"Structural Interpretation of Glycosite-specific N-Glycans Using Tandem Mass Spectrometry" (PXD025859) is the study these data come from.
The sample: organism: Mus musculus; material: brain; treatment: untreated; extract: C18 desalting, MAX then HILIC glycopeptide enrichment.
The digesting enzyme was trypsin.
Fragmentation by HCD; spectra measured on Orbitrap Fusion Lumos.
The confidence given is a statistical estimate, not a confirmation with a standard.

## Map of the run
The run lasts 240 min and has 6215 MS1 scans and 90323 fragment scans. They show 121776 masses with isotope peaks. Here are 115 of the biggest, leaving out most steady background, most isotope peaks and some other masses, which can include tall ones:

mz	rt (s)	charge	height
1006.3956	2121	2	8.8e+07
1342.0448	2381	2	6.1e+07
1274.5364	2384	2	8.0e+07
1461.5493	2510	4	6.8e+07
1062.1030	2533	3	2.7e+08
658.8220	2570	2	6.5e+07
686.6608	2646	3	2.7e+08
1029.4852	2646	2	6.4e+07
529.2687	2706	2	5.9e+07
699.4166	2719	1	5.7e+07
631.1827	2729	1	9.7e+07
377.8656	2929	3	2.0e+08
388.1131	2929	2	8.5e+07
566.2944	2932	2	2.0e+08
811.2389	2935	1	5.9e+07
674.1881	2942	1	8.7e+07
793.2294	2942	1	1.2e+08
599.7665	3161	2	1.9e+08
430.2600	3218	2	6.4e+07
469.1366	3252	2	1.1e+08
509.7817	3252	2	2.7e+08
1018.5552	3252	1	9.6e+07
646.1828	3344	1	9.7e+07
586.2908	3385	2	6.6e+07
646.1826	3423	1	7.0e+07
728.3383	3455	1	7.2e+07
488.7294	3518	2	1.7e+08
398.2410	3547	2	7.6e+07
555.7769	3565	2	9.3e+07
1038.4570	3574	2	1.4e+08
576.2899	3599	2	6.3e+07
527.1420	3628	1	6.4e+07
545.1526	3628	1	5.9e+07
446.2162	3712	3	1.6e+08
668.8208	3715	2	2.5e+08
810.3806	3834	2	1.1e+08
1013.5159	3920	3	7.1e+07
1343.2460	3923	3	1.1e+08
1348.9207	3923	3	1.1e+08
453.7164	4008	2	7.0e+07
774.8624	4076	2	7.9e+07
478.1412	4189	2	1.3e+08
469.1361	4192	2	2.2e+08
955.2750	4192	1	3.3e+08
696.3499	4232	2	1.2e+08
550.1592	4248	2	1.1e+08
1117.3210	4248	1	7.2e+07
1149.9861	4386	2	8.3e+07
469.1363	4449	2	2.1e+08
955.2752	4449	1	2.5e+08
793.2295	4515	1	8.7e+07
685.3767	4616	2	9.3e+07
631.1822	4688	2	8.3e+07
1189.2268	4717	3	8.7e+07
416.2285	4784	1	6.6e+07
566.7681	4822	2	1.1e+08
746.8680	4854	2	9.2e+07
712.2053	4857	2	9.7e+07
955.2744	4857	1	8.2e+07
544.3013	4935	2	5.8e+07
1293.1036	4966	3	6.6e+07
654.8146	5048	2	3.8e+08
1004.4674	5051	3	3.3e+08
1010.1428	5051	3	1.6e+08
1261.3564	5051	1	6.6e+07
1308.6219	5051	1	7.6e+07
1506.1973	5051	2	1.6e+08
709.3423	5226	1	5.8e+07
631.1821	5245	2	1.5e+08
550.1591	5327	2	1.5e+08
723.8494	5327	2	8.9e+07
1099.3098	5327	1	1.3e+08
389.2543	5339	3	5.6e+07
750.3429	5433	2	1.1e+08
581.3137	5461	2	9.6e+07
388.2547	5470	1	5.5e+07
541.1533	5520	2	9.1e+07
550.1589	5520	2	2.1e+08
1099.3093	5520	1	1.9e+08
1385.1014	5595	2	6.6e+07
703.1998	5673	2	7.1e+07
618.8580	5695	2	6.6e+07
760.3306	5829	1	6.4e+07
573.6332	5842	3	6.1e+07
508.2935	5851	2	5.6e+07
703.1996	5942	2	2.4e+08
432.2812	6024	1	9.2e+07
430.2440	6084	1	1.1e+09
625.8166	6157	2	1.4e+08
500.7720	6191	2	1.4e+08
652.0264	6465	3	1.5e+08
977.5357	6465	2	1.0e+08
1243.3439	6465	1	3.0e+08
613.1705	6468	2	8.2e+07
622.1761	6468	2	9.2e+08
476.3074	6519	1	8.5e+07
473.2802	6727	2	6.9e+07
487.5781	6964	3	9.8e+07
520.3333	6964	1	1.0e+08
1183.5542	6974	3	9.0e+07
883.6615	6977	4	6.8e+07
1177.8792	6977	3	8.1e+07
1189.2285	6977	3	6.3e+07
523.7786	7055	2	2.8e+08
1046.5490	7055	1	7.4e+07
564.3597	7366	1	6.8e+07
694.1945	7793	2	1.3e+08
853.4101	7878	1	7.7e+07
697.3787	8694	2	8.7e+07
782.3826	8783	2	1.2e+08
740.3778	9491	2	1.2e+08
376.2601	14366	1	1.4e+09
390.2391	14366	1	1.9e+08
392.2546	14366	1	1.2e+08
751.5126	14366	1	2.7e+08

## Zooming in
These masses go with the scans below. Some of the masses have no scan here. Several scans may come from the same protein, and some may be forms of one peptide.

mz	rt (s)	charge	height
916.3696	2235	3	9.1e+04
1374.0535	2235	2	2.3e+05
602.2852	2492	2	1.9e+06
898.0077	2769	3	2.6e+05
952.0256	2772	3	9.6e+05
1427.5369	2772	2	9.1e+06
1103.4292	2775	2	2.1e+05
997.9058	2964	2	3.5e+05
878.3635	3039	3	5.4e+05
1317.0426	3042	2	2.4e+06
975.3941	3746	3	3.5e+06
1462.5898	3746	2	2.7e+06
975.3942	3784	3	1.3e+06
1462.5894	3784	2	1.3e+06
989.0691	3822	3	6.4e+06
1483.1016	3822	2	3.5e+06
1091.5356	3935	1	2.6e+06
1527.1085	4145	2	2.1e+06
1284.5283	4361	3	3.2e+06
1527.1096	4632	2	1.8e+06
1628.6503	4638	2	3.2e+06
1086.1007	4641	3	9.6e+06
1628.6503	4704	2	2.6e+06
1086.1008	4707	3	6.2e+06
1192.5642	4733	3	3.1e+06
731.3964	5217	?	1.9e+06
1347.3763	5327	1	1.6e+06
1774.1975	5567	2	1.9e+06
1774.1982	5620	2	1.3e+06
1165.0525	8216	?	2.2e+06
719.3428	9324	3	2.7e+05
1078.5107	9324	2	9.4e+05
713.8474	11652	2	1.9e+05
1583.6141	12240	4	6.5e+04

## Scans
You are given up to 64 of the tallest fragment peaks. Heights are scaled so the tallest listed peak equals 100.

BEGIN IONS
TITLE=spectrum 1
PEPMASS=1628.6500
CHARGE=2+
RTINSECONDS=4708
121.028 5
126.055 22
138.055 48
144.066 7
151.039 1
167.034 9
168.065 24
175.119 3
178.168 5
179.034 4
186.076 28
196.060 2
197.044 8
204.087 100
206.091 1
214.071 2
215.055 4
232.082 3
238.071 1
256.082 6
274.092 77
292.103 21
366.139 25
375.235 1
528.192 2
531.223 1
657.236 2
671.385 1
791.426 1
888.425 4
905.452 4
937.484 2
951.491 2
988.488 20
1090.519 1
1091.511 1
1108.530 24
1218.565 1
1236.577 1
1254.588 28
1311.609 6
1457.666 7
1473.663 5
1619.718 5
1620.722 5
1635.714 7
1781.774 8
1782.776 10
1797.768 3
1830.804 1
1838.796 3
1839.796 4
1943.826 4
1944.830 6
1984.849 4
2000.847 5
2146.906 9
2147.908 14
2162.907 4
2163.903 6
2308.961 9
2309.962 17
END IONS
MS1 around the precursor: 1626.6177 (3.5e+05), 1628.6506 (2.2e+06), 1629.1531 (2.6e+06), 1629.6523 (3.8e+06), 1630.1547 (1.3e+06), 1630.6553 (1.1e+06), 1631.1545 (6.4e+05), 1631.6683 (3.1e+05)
Ranked matches:
1) AMDN[Glycan:HexNAc4Hex5Fuc1NeuAc2]VTVR - high
Peak identities:
m/z 175.119: y1
m/z 375.235: y3
m/z 531.223: b5
m/z 138.055: HexNAc fragment
m/z 144.066: HexNAc fragment
m/z 168.065: HexNAc-2H2O
m/z 186.076: HexNAc-H2O
m/z 204.087: HexNAc
m/z 274.092: NeuAc-H2O
m/z 292.103: NeuAc
m/z 366.139: HexHexNAc
m/z 528.192: Hex2HexNAc
m/z 657.236: HexHexNAcNeuAc
m/z 905.452: Y0
m/z 1108.530: Y1
m/z 1254.588: Y1+Fuc
m/z 1311.609: Y2
m/z 1457.666: Y2+Fuc
m/z 1473.663: Y3
m/z 1635.714: Y4
m/z 1797.768: Y5

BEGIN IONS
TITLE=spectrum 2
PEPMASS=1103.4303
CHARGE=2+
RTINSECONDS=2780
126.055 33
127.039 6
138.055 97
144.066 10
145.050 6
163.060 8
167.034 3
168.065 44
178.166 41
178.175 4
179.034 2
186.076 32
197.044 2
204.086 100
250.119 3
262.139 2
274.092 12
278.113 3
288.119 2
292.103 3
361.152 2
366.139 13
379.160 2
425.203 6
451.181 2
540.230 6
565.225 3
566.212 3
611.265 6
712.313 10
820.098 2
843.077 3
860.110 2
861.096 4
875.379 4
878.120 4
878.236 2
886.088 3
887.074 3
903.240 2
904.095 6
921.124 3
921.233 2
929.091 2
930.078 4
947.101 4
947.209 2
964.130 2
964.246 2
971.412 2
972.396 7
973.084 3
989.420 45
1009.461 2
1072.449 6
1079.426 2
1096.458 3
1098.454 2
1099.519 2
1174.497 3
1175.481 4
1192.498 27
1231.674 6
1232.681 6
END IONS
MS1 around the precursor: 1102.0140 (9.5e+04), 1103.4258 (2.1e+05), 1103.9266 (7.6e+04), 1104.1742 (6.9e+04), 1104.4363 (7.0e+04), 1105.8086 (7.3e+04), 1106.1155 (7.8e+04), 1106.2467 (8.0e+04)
Ranked matches:
1) NYTADYDK with an N-glycan of about 1216 Da, composition not settled - high
Peak identities:
m/z 262.139: y2
m/z 425.203: y3
m/z 540.230: y4
m/z 611.265: y5
m/z 712.313: y6
m/z 875.379: y7
m/z 278.113: b2
m/z 379.160: b3
m/z 565.225: b5
m/z 361.152: b3-H2O
m/z 250.119: a2
m/z 138.055: HexNAc fragment
m/z 144.066: HexNAc fragment
m/z 168.065: HexNAc-2H2O
m/z 186.076: HexNAc-H2O
m/z 204.086: HexNAc
m/z 366.139: HexHexNAc
m/z 989.420: Y0
m/z 1192.498: Y1
m/z 288.119: int(TAD)
m/z 451.181: int(YTAD)

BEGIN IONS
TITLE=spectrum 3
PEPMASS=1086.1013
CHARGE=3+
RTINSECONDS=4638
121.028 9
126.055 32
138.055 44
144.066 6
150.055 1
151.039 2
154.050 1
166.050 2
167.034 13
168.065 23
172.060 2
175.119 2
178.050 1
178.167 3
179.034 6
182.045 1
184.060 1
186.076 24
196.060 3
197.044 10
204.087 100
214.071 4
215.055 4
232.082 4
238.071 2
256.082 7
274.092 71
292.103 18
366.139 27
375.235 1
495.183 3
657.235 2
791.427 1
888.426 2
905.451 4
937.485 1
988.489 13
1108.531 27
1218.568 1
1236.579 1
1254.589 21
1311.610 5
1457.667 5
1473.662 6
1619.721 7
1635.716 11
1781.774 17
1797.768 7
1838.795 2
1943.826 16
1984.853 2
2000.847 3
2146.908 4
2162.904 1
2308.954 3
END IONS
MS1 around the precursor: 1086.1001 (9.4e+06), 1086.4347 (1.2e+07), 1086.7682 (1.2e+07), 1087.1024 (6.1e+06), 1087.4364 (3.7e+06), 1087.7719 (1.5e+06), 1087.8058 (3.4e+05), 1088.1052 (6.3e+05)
Ranked matches:
1) AMDN[Glycan:HexNAc4Hex5Fuc1NeuAc2]VTVR - high
Peak identities:
m/z 175.119: y1
m/z 375.235: y3
m/z 138.055: HexNAc fragment
m/z 144.066: HexNAc fragment
m/z 168.065: HexNAc-2H2O
m/z 186.076: HexNAc-H2O
m/z 204.087: HexNAc
m/z 274.092: NeuAc-H2O
m/z 292.103: NeuAc
m/z 366.139: HexHexNAc
m/z 657.235: HexHexNAcNeuAc
m/z 905.451: Y0
m/z 1108.531: Y1
m/z 1254.589: Y1+Fuc
m/z 1311.610: Y2
m/z 1457.667: Y2+Fuc
m/z 1473.662: Y3
m/z 1635.716: Y4
m/z 1797.768: Y5

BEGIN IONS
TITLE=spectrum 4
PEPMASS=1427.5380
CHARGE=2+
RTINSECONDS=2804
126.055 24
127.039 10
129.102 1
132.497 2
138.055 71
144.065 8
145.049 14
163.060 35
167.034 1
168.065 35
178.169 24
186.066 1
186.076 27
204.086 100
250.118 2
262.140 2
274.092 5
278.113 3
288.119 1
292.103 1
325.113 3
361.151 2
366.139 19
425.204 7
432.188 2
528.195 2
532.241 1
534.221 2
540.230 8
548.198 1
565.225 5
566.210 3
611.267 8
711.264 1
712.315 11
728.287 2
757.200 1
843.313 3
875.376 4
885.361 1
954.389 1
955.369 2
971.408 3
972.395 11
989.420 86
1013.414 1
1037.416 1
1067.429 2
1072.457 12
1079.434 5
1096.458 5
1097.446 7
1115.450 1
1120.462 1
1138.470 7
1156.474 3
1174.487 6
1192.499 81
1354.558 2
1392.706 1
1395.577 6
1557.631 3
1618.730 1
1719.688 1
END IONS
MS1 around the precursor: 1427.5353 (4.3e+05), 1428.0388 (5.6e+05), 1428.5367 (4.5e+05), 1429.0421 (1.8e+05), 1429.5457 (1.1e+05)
Ranked matches:
1) NYTADYDK plus an N-glycan near 1865 Da; its composition is open - high
Peak identities:
m/z 262.140: y2
m/z 425.204: y3
m/z 540.230: y4
m/z 611.267: y5
m/z 712.315: y6
m/z 875.376: y7
m/z 278.113: b2
m/z 565.225: b5
m/z 728.287: b6
m/z 843.313: b7
m/z 129.102: y1-H2O
m/z 361.151: b3-H2O
m/z 432.188: b4-H2O
m/z 548.198: b5-NH3
m/z 711.264: b6-NH3
m/z 250.118: a2
m/z 138.055: HexNAc fragment
m/z 144.065: HexNAc fragment
m/z 168.065: HexNAc-2H2O
m/z 186.076: HexNAc-H2O
m/z 204.086: HexNAc
m/z 366.139: HexHexNAc
m/z 528.195: Hex2HexNAc
m/z 989.420: Y0
m/z 1192.499: Y1
m/z 1395.577: Y2
m/z 1557.631: Y3
m/z 1719.688: Y4
m/z 288.119: int(TAD)

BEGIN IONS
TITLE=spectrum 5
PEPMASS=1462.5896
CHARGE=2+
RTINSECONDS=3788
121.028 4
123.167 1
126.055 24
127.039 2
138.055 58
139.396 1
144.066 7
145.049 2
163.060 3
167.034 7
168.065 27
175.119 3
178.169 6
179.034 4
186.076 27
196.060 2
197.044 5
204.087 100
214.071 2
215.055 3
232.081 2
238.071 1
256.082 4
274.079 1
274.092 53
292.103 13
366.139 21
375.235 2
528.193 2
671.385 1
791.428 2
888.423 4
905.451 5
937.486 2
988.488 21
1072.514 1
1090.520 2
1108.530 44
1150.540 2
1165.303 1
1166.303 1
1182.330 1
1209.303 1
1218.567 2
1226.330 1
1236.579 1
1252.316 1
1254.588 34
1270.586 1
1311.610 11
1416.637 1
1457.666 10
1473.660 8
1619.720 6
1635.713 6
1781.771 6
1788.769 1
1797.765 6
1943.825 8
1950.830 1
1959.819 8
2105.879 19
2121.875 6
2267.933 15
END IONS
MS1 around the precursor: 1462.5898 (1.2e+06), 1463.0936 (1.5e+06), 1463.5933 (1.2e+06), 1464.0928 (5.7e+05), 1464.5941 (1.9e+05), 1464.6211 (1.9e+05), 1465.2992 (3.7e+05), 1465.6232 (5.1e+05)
Ranked matches:
1) AMDN[Glycan:HexNAc3Hex6Fuc1NeuAc1]VTVR - high
Peak identities:
m/z 175.119: y1
m/z 375.235: y3
m/z 138.055: HexNAc fragment
m/z 144.066: HexNAc fragment
m/z 168.065: HexNAc-2H2O
m/z 186.076: HexNAc-H2O
m/z 204.087: HexNAc
m/z 274.092: NeuAc-H2O
m/z 292.103: NeuAc
m/z 366.139: HexHexNAc
m/z 528.193: Hex2HexNAc
m/z 905.451: Y0
m/z 1108.530: Y1
m/z 1254.588: Y1+Fuc
m/z 1311.610: Y2
m/z 1457.666: Y2+Fuc
m/z 1473.660: Y3
m/z 1635.713: Y4
m/z 1797.765: Y5

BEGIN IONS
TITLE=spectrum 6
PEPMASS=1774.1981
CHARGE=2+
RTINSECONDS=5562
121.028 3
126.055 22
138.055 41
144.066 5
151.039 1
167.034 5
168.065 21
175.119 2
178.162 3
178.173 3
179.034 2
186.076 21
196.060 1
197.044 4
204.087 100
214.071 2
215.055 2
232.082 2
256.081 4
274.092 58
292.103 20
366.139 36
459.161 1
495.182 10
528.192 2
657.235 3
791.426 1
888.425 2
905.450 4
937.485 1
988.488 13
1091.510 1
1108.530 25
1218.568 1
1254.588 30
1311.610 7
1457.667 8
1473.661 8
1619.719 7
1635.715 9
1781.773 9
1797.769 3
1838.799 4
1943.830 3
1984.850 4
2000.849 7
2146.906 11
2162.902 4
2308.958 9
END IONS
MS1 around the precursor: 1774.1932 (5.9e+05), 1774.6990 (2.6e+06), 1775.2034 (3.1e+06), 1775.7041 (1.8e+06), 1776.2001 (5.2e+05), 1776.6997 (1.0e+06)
Ranked matches: unassigned

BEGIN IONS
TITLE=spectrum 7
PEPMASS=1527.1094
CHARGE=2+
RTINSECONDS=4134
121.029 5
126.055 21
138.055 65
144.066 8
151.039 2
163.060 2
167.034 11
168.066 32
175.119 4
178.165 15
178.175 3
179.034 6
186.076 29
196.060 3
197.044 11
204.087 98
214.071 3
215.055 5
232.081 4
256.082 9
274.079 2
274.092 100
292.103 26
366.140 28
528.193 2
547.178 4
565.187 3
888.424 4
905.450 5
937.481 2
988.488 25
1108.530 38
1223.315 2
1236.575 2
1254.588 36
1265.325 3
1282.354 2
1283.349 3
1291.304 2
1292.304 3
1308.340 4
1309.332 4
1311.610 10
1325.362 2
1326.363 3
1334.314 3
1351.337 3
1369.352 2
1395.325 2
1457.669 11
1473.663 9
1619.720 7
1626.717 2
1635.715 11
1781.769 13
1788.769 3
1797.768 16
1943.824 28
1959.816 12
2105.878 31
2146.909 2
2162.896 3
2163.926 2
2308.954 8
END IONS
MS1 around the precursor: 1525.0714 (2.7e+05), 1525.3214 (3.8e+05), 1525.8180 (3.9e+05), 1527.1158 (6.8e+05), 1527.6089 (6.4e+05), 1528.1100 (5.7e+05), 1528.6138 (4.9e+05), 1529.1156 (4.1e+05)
Ranked matches: none found

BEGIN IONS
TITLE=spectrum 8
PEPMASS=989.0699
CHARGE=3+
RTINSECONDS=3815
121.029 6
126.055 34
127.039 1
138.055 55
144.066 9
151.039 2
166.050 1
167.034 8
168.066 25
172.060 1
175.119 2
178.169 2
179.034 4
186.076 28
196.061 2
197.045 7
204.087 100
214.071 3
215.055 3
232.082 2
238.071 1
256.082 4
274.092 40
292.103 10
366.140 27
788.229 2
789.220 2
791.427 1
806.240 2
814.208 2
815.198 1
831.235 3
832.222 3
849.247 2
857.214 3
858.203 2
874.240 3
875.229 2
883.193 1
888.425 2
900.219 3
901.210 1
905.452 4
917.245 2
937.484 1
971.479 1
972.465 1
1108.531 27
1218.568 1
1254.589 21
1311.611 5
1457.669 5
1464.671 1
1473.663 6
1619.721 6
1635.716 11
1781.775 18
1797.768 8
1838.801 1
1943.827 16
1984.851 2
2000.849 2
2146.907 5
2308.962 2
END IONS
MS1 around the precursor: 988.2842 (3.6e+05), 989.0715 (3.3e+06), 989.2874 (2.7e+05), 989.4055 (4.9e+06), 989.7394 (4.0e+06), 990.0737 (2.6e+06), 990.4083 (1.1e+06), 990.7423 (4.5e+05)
Ranked matches: no reliable match

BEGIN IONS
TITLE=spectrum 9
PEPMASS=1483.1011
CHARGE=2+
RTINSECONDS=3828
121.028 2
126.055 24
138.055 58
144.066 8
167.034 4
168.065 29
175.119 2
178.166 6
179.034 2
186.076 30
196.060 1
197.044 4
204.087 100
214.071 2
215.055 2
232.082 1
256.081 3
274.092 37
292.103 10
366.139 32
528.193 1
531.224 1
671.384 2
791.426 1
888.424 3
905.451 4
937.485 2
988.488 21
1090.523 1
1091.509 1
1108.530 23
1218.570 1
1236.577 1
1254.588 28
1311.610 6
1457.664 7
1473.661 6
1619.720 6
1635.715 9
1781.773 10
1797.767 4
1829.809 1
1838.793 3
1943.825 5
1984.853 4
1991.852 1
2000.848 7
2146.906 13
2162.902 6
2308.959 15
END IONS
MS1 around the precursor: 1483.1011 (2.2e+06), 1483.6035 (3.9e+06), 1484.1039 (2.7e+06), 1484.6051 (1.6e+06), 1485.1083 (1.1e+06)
Ranked matches:
1) AMDN[Glycan:HexNAc4Hex5Fuc1NeuAc1]VTVR - high
Peak identities:
m/z 175.119: y1
m/z 531.224: b5
m/z 138.055: HexNAc fragment
m/z 144.066: HexNAc fragment
m/z 168.065: HexNAc-2H2O
m/z 186.076: HexNAc-H2O
m/z 204.087: HexNAc
m/z 274.092: NeuAc-H2O
m/z 292.103: NeuAc
m/z 366.139: HexHexNAc
m/z 528.193: Hex2HexNAc
m/z 905.451: Y0
m/z 1108.530: Y1
m/z 1254.588: Y1+Fuc
m/z 1311.610: Y2
m/z 1457.664: Y2+Fuc
m/z 1473.661: Y3
m/z 1635.715: Y4
m/z 1797.767: Y5

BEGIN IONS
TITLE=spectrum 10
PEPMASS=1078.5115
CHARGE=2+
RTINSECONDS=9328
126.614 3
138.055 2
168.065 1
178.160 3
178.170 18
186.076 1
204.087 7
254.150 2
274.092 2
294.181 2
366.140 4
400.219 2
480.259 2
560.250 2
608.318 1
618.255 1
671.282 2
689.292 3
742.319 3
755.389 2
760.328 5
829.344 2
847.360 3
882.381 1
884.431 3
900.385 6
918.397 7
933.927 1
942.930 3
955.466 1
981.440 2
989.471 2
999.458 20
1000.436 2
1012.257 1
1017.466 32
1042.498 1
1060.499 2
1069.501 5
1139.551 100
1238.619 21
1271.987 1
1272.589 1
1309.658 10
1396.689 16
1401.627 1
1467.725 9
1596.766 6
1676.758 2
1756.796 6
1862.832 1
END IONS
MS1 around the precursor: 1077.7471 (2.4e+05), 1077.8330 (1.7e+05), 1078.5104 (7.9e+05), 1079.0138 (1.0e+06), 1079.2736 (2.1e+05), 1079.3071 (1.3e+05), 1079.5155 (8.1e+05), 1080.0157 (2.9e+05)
Ranked matches:
1) GTLQC[Carbamidomethyl]EASAVPSAEFQWFK - very high
Peak identities:
m/z 294.181: y2
m/z 480.259: y3
m/z 608.318: y4
m/z 755.389: y5
m/z 884.431: y6
m/z 955.466: y7
m/z 1042.498: y8
m/z 1139.551: y9
m/z 1238.619: y10
m/z 1309.658: y11
m/z 1396.689: y12
m/z 1467.725: y13
m/z 1596.766: y14
m/z 1756.796: y15
m/z 942.930: y16^2
m/z 400.219: b4
m/z 560.250: b5
m/z 689.292: b6
m/z 760.328: b7
m/z 847.360: b8
m/z 918.397: b9
m/z 1017.466: b10
m/z 1272.589: b13
m/z 1401.627: b14
m/z 1676.758: b16
m/z 1862.832: b17
m/z 933.927: y16-H2O^2
m/z 254.150: b3-H2O
m/z 671.282: b6-H2O
m/z 742.319: b7-H2O
m/z 829.344: b8-H2O
m/z 900.385: b9-H2O
m/z 1000.436: b10-NH3
m/z 989.471: a10
m/z 1069.501: precursor-H2O^2

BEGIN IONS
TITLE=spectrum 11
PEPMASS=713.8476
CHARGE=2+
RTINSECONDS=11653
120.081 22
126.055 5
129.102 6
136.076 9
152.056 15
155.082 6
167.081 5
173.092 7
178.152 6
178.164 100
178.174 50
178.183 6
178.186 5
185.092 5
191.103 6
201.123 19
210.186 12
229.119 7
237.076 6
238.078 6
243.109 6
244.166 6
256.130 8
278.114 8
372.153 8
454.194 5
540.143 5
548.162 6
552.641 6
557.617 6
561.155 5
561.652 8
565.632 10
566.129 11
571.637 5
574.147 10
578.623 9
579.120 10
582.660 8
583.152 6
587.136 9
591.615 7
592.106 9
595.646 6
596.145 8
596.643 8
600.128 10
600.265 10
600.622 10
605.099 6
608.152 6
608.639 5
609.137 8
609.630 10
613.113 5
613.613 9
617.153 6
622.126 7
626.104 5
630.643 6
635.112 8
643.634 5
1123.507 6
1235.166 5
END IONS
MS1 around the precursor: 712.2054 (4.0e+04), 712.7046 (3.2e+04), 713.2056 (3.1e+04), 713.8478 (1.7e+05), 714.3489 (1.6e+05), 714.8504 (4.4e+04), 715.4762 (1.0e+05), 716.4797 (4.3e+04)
Ranked matches:
1) DINQEVYNFLAT - moderate
Peak identities:
m/z 191.103: y2
m/z 229.119: b2
m/z 600.265: b5
m/z 1123.507: b9
m/z 173.092: y2-H2O
m/z 454.194: b4-NH3
m/z 201.123: a2
m/z 120.081: immonium F
m/z 136.076: immonium Y

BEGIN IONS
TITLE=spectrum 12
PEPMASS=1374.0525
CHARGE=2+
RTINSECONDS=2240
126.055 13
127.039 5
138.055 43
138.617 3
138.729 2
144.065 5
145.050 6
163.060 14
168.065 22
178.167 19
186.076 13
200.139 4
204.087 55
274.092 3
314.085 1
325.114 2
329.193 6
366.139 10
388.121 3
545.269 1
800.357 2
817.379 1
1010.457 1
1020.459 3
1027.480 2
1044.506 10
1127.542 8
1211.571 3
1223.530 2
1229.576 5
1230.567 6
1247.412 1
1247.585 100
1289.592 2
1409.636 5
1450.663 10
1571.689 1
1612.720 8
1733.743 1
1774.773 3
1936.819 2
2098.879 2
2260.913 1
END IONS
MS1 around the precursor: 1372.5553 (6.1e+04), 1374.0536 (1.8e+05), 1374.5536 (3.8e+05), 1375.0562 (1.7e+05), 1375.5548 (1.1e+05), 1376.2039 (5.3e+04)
Ranked matches:
1) NIGN[Glycan:HexNAc2Hex8]TSEGPR - high
Peak identities:
m/z 329.193: y3
m/z 545.269: y5
m/z 817.379: y8
m/z 800.357: y8-NH3
m/z 200.139: a2
m/z 138.055: HexNAc fragment
m/z 144.065: HexNAc fragment
m/z 168.065: HexNAc-2H2O
m/z 186.076: HexNAc-H2O
m/z 204.087: HexNAc
m/z 366.139: HexHexNAc
m/z 1044.506: Y0
m/z 1247.585: Y1
m/z 1450.663: Y2
m/z 1612.720: Y3
m/z 1774.773: Y4
m/z 1936.819: Y5

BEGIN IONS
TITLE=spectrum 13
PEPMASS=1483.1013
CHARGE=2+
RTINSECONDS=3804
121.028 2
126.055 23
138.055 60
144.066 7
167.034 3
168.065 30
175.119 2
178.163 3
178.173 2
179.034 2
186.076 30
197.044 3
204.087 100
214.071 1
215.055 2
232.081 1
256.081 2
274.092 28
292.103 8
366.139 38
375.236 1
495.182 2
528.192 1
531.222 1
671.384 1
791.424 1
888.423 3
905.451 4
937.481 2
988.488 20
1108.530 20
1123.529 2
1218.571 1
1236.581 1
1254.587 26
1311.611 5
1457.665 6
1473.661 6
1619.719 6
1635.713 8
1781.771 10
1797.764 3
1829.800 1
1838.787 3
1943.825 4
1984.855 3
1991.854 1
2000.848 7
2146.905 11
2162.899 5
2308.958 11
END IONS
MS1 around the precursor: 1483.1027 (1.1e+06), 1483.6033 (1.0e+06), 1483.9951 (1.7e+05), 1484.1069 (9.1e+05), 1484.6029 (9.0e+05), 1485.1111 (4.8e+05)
Ranked matches:
1) AMDN[Glycan:HexNAc4Hex5Fuc1NeuAc1]VTVR - high
Peak identities:
m/z 175.119: y1
m/z 375.236: y3
m/z 531.222: b5
m/z 138.055: HexNAc fragment
m/z 144.066: HexNAc fragment
m/z 168.065: HexNAc-2H2O
m/z 186.076: HexNAc-H2O
m/z 204.087: HexNAc
m/z 274.092: NeuAc-H2O
m/z 292.103: NeuAc
m/z 366.139: HexHexNAc
m/z 528.192: Hex2HexNAc
m/z 905.451: Y0
m/z 1108.530: Y1
m/z 1254.587: Y1+Fuc
m/z 1311.611: Y2
m/z 1457.665: Y2+Fuc
m/z 1473.661: Y3
m/z 1635.713: Y4
m/z 1797.764: Y5

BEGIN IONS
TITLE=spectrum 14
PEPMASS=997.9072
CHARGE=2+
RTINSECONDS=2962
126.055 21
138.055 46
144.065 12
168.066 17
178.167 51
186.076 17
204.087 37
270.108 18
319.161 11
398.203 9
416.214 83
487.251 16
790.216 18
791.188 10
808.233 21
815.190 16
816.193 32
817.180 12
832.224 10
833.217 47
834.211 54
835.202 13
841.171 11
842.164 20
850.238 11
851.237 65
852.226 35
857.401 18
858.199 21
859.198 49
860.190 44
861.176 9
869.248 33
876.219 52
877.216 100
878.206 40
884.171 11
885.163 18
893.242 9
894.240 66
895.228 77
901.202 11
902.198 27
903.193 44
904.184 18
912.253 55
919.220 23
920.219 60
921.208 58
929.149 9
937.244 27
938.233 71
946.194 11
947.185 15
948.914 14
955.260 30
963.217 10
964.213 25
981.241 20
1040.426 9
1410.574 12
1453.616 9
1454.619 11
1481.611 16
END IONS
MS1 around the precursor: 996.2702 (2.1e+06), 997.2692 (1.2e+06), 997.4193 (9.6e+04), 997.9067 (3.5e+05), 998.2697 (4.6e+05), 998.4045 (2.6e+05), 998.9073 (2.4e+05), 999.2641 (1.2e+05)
Ranked matches:
1) GPEERSGDET[Phospho]PGSEAPGDK - low
2) GPEERS[Phospho]GDETPGSEAPGDK - very low
Peak identities (best match):
m/z 319.161: y3
m/z 416.214: y4
m/z 487.251: y5
m/z 857.401: y9
m/z 398.203: y4-H2O
m/z 1040.426: b10-H3PO4
m/z 1410.574: b14-H3PO4
m/z 1481.611: b15-H3PO4
m/z 948.914: precursor-H3PO4^2

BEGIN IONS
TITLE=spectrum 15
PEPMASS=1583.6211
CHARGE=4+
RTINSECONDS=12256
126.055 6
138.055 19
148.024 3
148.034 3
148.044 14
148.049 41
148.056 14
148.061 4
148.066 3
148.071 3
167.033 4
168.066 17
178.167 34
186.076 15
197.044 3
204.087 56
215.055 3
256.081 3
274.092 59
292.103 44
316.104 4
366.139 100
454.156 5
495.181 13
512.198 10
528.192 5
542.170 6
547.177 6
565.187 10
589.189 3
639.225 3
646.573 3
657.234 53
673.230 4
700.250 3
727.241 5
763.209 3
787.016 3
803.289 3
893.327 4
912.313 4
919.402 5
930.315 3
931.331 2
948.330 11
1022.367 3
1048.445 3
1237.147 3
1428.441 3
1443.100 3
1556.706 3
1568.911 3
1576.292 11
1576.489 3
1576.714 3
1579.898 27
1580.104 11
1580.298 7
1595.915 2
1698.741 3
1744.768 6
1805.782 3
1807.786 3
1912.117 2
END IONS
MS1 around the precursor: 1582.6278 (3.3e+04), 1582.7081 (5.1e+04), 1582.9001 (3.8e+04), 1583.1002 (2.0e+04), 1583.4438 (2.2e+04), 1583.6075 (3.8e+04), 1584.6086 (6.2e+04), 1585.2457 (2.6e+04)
Ranked matches: unidentified

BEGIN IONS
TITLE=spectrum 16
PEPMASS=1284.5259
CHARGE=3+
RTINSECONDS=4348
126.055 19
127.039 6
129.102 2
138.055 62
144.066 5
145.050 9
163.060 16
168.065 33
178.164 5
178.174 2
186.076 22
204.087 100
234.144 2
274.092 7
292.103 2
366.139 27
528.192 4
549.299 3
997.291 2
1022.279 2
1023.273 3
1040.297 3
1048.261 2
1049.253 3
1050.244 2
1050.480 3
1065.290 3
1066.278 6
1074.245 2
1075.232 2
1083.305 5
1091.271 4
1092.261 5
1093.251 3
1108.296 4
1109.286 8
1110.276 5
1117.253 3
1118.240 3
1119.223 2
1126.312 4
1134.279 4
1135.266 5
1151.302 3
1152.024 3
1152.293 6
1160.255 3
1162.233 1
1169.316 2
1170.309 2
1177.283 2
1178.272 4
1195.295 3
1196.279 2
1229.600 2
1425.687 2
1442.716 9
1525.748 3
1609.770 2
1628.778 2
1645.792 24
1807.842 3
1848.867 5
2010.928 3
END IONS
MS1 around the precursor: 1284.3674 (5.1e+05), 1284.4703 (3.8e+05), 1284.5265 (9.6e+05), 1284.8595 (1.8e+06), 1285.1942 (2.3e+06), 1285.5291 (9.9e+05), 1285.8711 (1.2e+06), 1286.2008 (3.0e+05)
Ranked matches: no peptide assigned

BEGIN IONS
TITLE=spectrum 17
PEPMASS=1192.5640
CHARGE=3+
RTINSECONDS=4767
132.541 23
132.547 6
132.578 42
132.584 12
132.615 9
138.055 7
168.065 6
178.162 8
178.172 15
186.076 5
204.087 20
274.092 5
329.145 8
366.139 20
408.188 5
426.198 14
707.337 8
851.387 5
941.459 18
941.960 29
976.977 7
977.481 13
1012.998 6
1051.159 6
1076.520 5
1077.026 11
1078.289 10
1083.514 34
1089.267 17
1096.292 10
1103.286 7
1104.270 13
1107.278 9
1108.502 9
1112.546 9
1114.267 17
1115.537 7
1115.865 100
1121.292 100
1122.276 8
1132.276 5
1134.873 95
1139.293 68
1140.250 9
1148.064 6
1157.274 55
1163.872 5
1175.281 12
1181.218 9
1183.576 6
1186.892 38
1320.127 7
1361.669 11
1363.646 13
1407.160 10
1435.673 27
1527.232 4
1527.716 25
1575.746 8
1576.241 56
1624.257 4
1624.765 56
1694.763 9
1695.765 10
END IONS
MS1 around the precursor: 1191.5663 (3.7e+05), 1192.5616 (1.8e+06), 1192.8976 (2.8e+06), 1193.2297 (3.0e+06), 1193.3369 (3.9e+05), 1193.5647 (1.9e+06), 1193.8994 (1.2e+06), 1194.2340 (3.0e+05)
Ranked matches:
1) SSGPPPPSGSSGSEAAAGAAAPASQHPATGTGAVQTEAMK - low
Peak identities:
m/z 1361.669: y14
m/z 941.459: y19^2
m/z 976.977: y20^2
m/z 1076.520: y23^2
m/z 1527.232: y34^2
m/z 1575.746: y35^2
m/z 1624.257: y36^2
m/z 1115.537: y37^3
m/z 329.145: b4
m/z 426.198: b5
m/z 707.337: b8
m/z 851.387: b10
m/z 1694.763: b21
m/z 408.188: b5-H2O
m/z 1186.892: precursor-NH3^3
m/z 941.960: y19^2 M+1
m/z 977.481: y20^2 M+1
m/z 1077.026: y23^2 M+1
m/z 1695.765: b21 M+1

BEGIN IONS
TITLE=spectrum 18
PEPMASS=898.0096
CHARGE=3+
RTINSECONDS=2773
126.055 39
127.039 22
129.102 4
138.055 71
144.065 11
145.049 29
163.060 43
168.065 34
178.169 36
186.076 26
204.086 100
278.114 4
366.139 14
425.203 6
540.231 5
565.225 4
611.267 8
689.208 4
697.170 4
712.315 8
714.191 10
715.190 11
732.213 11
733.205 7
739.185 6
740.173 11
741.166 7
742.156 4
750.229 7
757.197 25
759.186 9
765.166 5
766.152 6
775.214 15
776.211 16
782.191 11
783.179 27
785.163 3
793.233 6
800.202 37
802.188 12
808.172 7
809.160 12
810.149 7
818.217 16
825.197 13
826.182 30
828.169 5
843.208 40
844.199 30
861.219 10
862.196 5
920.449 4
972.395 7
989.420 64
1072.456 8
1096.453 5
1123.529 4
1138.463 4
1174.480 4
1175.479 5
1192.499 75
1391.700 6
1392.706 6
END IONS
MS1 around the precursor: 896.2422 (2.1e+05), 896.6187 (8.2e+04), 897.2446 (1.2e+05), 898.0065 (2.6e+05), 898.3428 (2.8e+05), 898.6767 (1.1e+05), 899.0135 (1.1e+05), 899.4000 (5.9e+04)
Ranked matches:
1) N[Glycan:HexNAc2Hex8]YTADYDK - high
Peak identities:
m/z 425.203: y3
m/z 540.231: y4
m/z 611.267: y5
m/z 712.315: y6
m/z 278.114: b2
m/z 565.225: b5
m/z 129.102: y1-H2O
m/z 138.055: HexNAc fragment
m/z 144.065: HexNAc fragment
m/z 168.065: HexNAc-2H2O
m/z 186.076: HexNAc-H2O
m/z 204.086: HexNAc
m/z 366.139: HexHexNAc
m/z 989.420: Y0
m/z 1192.499: Y1

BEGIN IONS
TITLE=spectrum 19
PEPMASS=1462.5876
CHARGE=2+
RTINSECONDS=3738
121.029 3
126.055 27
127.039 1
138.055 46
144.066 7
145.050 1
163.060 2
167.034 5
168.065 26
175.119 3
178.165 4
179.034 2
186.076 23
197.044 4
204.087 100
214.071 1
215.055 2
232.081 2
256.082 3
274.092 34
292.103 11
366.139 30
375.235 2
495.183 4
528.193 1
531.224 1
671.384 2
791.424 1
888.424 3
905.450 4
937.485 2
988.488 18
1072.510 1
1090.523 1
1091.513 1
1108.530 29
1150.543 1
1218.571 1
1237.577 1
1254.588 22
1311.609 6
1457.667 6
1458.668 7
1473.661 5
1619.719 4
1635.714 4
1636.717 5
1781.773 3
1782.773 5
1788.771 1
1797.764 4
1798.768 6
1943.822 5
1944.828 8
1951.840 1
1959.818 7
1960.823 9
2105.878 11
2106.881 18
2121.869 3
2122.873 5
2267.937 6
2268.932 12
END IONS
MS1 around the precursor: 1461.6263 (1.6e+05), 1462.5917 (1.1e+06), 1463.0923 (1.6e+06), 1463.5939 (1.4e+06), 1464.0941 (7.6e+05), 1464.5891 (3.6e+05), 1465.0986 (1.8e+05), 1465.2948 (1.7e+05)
Ranked matches:
1) AMDN[Glycan:HexNAc3Hex6Fuc1NeuAc1]VTVR - high
Peak identities:
m/z 175.119: y1
m/z 375.235: y3
m/z 531.224: b5
m/z 138.055: HexNAc fragment
m/z 144.066: HexNAc fragment
m/z 168.065: HexNAc-2H2O
m/z 186.076: HexNAc-H2O
m/z 204.087: HexNAc
m/z 274.092: NeuAc-H2O
m/z 292.103: NeuAc
m/z 366.139: HexHexNAc
m/z 528.193: Hex2HexNAc
m/z 905.450: Y0
m/z 1108.530: Y1
m/z 1254.588: Y1+Fuc
m/z 1311.609: Y2
m/z 1457.667: Y2+Fuc
m/z 1473.661: Y3
m/z 1635.714: Y4
m/z 1797.764: Y5
m/z 1458.668: Y2+Fuc M+1
m/z 1636.717: Y4 M+1
m/z 1798.768: Y5 M+1

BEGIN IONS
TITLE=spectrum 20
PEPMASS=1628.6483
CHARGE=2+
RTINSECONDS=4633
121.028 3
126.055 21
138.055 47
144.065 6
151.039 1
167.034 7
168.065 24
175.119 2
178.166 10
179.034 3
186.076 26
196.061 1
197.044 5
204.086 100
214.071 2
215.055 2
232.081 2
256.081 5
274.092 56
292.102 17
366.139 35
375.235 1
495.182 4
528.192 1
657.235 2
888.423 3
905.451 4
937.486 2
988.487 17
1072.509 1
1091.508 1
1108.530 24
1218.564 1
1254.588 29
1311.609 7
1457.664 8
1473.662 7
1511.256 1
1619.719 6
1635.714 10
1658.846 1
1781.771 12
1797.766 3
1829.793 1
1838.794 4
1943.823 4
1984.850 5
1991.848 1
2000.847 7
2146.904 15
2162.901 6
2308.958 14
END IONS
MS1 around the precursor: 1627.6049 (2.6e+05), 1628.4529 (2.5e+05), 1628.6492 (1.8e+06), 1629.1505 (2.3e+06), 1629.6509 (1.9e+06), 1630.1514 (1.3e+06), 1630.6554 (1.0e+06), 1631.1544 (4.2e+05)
Ranked matches:
1) AMDN[Glycan:HexNAc4Hex5Fuc1NeuAc2]VTVR - high
Peak identities:
m/z 175.119: y1
m/z 375.235: y3
m/z 138.055: HexNAc fragment
m/z 144.065: HexNAc fragment
m/z 168.065: HexNAc-2H2O
m/z 186.076: HexNAc-H2O
m/z 204.086: HexNAc
m/z 274.092: NeuAc-H2O
m/z 292.102: NeuAc
m/z 366.139: HexHexNAc
m/z 528.192: Hex2HexNAc
m/z 657.235: HexHexNAcNeuAc
m/z 905.451: Y0
m/z 1108.530: Y1
m/z 1254.588: Y1+Fuc
m/z 1311.609: Y2
m/z 1457.664: Y2+Fuc
m/z 1473.662: Y3
m/z 1635.714: Y4
m/z 1797.766: Y5

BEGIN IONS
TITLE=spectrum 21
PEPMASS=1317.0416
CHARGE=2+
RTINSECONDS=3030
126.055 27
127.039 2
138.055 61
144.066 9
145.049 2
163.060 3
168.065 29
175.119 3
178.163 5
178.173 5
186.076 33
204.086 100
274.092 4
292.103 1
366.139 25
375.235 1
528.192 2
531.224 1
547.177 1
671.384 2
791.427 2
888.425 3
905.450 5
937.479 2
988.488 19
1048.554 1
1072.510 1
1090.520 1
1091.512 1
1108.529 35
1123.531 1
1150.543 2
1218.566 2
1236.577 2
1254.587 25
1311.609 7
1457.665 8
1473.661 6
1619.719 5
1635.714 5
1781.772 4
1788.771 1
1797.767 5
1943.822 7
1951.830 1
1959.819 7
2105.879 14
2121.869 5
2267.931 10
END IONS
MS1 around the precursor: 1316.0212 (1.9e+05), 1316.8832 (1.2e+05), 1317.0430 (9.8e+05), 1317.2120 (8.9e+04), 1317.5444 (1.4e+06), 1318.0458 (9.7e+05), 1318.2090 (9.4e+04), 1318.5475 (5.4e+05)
Ranked matches:
1) AMDNVTVR, glycosylated (about 1728 Da of glycan, composition uncertain) - high
Peak identities:
m/z 175.119: y1
m/z 375.235: y3
m/z 531.224: b5
m/z 138.055: HexNAc fragment
m/z 144.066: HexNAc fragment
m/z 168.065: HexNAc-2H2O
m/z 186.076: HexNAc-H2O
m/z 204.086: HexNAc
m/z 366.139: HexHexNAc
m/z 528.192: Hex2HexNAc
m/z 905.450: Y0
m/z 1108.529: Y1
m/z 1254.587: Y1+Fuc
m/z 1311.609: Y2
m/z 1457.665: Y2+Fuc
m/z 1473.661: Y3
m/z 1635.714: Y4
m/z 1797.767: Y5

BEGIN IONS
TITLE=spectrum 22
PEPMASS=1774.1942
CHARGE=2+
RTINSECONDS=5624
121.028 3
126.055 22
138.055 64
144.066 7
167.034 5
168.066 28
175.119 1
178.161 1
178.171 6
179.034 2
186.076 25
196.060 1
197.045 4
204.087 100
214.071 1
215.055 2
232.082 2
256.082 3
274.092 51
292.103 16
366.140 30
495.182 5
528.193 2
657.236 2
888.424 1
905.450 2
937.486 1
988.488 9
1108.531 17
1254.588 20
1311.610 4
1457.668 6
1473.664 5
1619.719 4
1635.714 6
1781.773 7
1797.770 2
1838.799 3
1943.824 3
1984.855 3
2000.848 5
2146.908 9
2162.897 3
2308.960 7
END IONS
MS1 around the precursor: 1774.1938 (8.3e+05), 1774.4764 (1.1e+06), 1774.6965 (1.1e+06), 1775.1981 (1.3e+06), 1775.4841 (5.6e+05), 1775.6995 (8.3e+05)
Ranked matches: unidentified

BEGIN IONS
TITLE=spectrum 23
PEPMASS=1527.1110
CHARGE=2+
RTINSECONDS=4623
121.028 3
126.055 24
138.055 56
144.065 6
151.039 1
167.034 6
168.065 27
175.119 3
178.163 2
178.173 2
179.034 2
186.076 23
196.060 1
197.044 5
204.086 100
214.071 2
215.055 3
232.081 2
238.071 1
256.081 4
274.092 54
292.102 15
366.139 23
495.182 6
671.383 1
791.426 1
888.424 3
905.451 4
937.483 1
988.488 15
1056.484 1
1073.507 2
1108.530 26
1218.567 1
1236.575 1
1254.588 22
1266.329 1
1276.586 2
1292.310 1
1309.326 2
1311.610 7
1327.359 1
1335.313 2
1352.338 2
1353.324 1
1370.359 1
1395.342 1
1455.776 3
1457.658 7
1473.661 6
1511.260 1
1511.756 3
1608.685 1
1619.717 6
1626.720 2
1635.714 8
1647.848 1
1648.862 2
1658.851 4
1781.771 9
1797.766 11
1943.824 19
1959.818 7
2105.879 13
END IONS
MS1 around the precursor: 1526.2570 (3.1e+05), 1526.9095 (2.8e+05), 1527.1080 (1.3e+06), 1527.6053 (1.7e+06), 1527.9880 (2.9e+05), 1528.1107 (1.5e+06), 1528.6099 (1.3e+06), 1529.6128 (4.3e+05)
Ranked matches: not identified

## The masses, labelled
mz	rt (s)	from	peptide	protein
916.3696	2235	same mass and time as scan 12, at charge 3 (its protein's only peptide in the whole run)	NIGN[Glycan:HexNAc2Hex8]TSEGPR	Ostm1 (rests on one peptide)
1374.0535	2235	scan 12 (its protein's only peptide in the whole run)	NIGN[Glycan:HexNAc2Hex8]TSEGPR	Ostm1 (rests on one peptide)
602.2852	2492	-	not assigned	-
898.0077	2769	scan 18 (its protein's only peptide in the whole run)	N[Glycan:HexNAc2Hex8]YTADYDK	Erlin1 (or a close relative) (rests on one peptide)
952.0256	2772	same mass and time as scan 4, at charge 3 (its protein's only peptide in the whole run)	NYTADYDK carrying about 1865 Da of N-glycan of unsettled composition	Erlin1 (or a close relative) (rests on one peptide)
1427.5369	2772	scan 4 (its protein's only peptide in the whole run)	NYTADYDK plus an N-glycan near 1865 Da; its composition is open	Erlin1 (or a close relative) (rests on one peptide)
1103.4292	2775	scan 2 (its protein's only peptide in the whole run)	NYTADYDK plus an N-glycan near 1216 Da; its composition is open	Erlin1 (or a close relative) (rests on one peptide)
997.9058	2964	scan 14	GPEERSGDET[Phospho]PGSEAPGDK (only a guess)	Hnrnpul2, if the peptide is right
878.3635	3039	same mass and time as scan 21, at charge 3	AMDNVTVR with an N-glycan of about 1728 Da, composition not settled	Ntm (or a close relative)
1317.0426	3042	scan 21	AMDNVTVR, glycosylated (about 1728 Da of glycan, composition uncertain)	Ntm (or a close relative)
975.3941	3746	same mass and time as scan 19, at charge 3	AMDN[Glycan:HexNAc3Hex6Fuc1NeuAc1]VTVR	Ntm (or a close relative)
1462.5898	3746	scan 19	AMDN[Glycan:HexNAc3Hex6Fuc1NeuAc1]VTVR	Ntm (or a close relative)
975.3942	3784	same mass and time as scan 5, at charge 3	AMDN[Glycan:HexNAc3Hex6Fuc1NeuAc1]VTVR	Ntm (or a close relative)
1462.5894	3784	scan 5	AMDN[Glycan:HexNAc3Hex6Fuc1NeuAc1]VTVR	Ntm (or a close relative)
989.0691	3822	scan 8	not assigned	-
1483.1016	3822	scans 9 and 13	AMDN[Glycan:HexNAc4Hex5Fuc1NeuAc1]VTVR	Ntm (or a close relative)
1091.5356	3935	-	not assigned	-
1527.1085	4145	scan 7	not assigned	-
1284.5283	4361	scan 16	not assigned	-
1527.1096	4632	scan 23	not assigned	-
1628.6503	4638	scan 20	AMDN[Glycan:HexNAc4Hex5Fuc1NeuAc2]VTVR	Ntm (or a close relative)
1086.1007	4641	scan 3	AMDN[Glycan:HexNAc4Hex5Fuc1NeuAc2]VTVR	Ntm (or a close relative)
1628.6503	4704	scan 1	AMDN[Glycan:HexNAc4Hex5Fuc1NeuAc2]VTVR	Ntm (or a close relative)
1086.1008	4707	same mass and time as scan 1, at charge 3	AMDN[Glycan:HexNAc4Hex5Fuc1NeuAc2]VTVR	Ntm (or a close relative)
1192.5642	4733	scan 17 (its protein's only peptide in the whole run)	SSGPPPPSGSSGSEAAAGAAAPASQHPATGTGAVQTEAMK (uncertain)	Caprin1, if the peptide is right (rests on one peptide)
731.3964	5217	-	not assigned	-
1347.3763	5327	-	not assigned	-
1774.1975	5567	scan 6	not assigned	-
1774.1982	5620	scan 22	not assigned	-
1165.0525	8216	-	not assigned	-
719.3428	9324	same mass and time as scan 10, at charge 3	GTLQC[Carbamidomethyl]EASAVPSAEFQWFK	Ntm
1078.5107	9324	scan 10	GTLQC[Carbamidomethyl]EASAVPSAEFQWFK	Ntm
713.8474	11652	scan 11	DINQEVYNFLAT (uncertain)	Aco2, if the peptide is right
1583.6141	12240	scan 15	not assigned	-

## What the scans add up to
- Scans 1, 3, 5, 9, 10, 13, 19, 20 and 21: 2 peptides of Neurotrimin (Ntm, Q99PJ0). These scans cover residues 41-48 and 239-257 of its 344 residues. 1 of the peptides could also come from a close relative.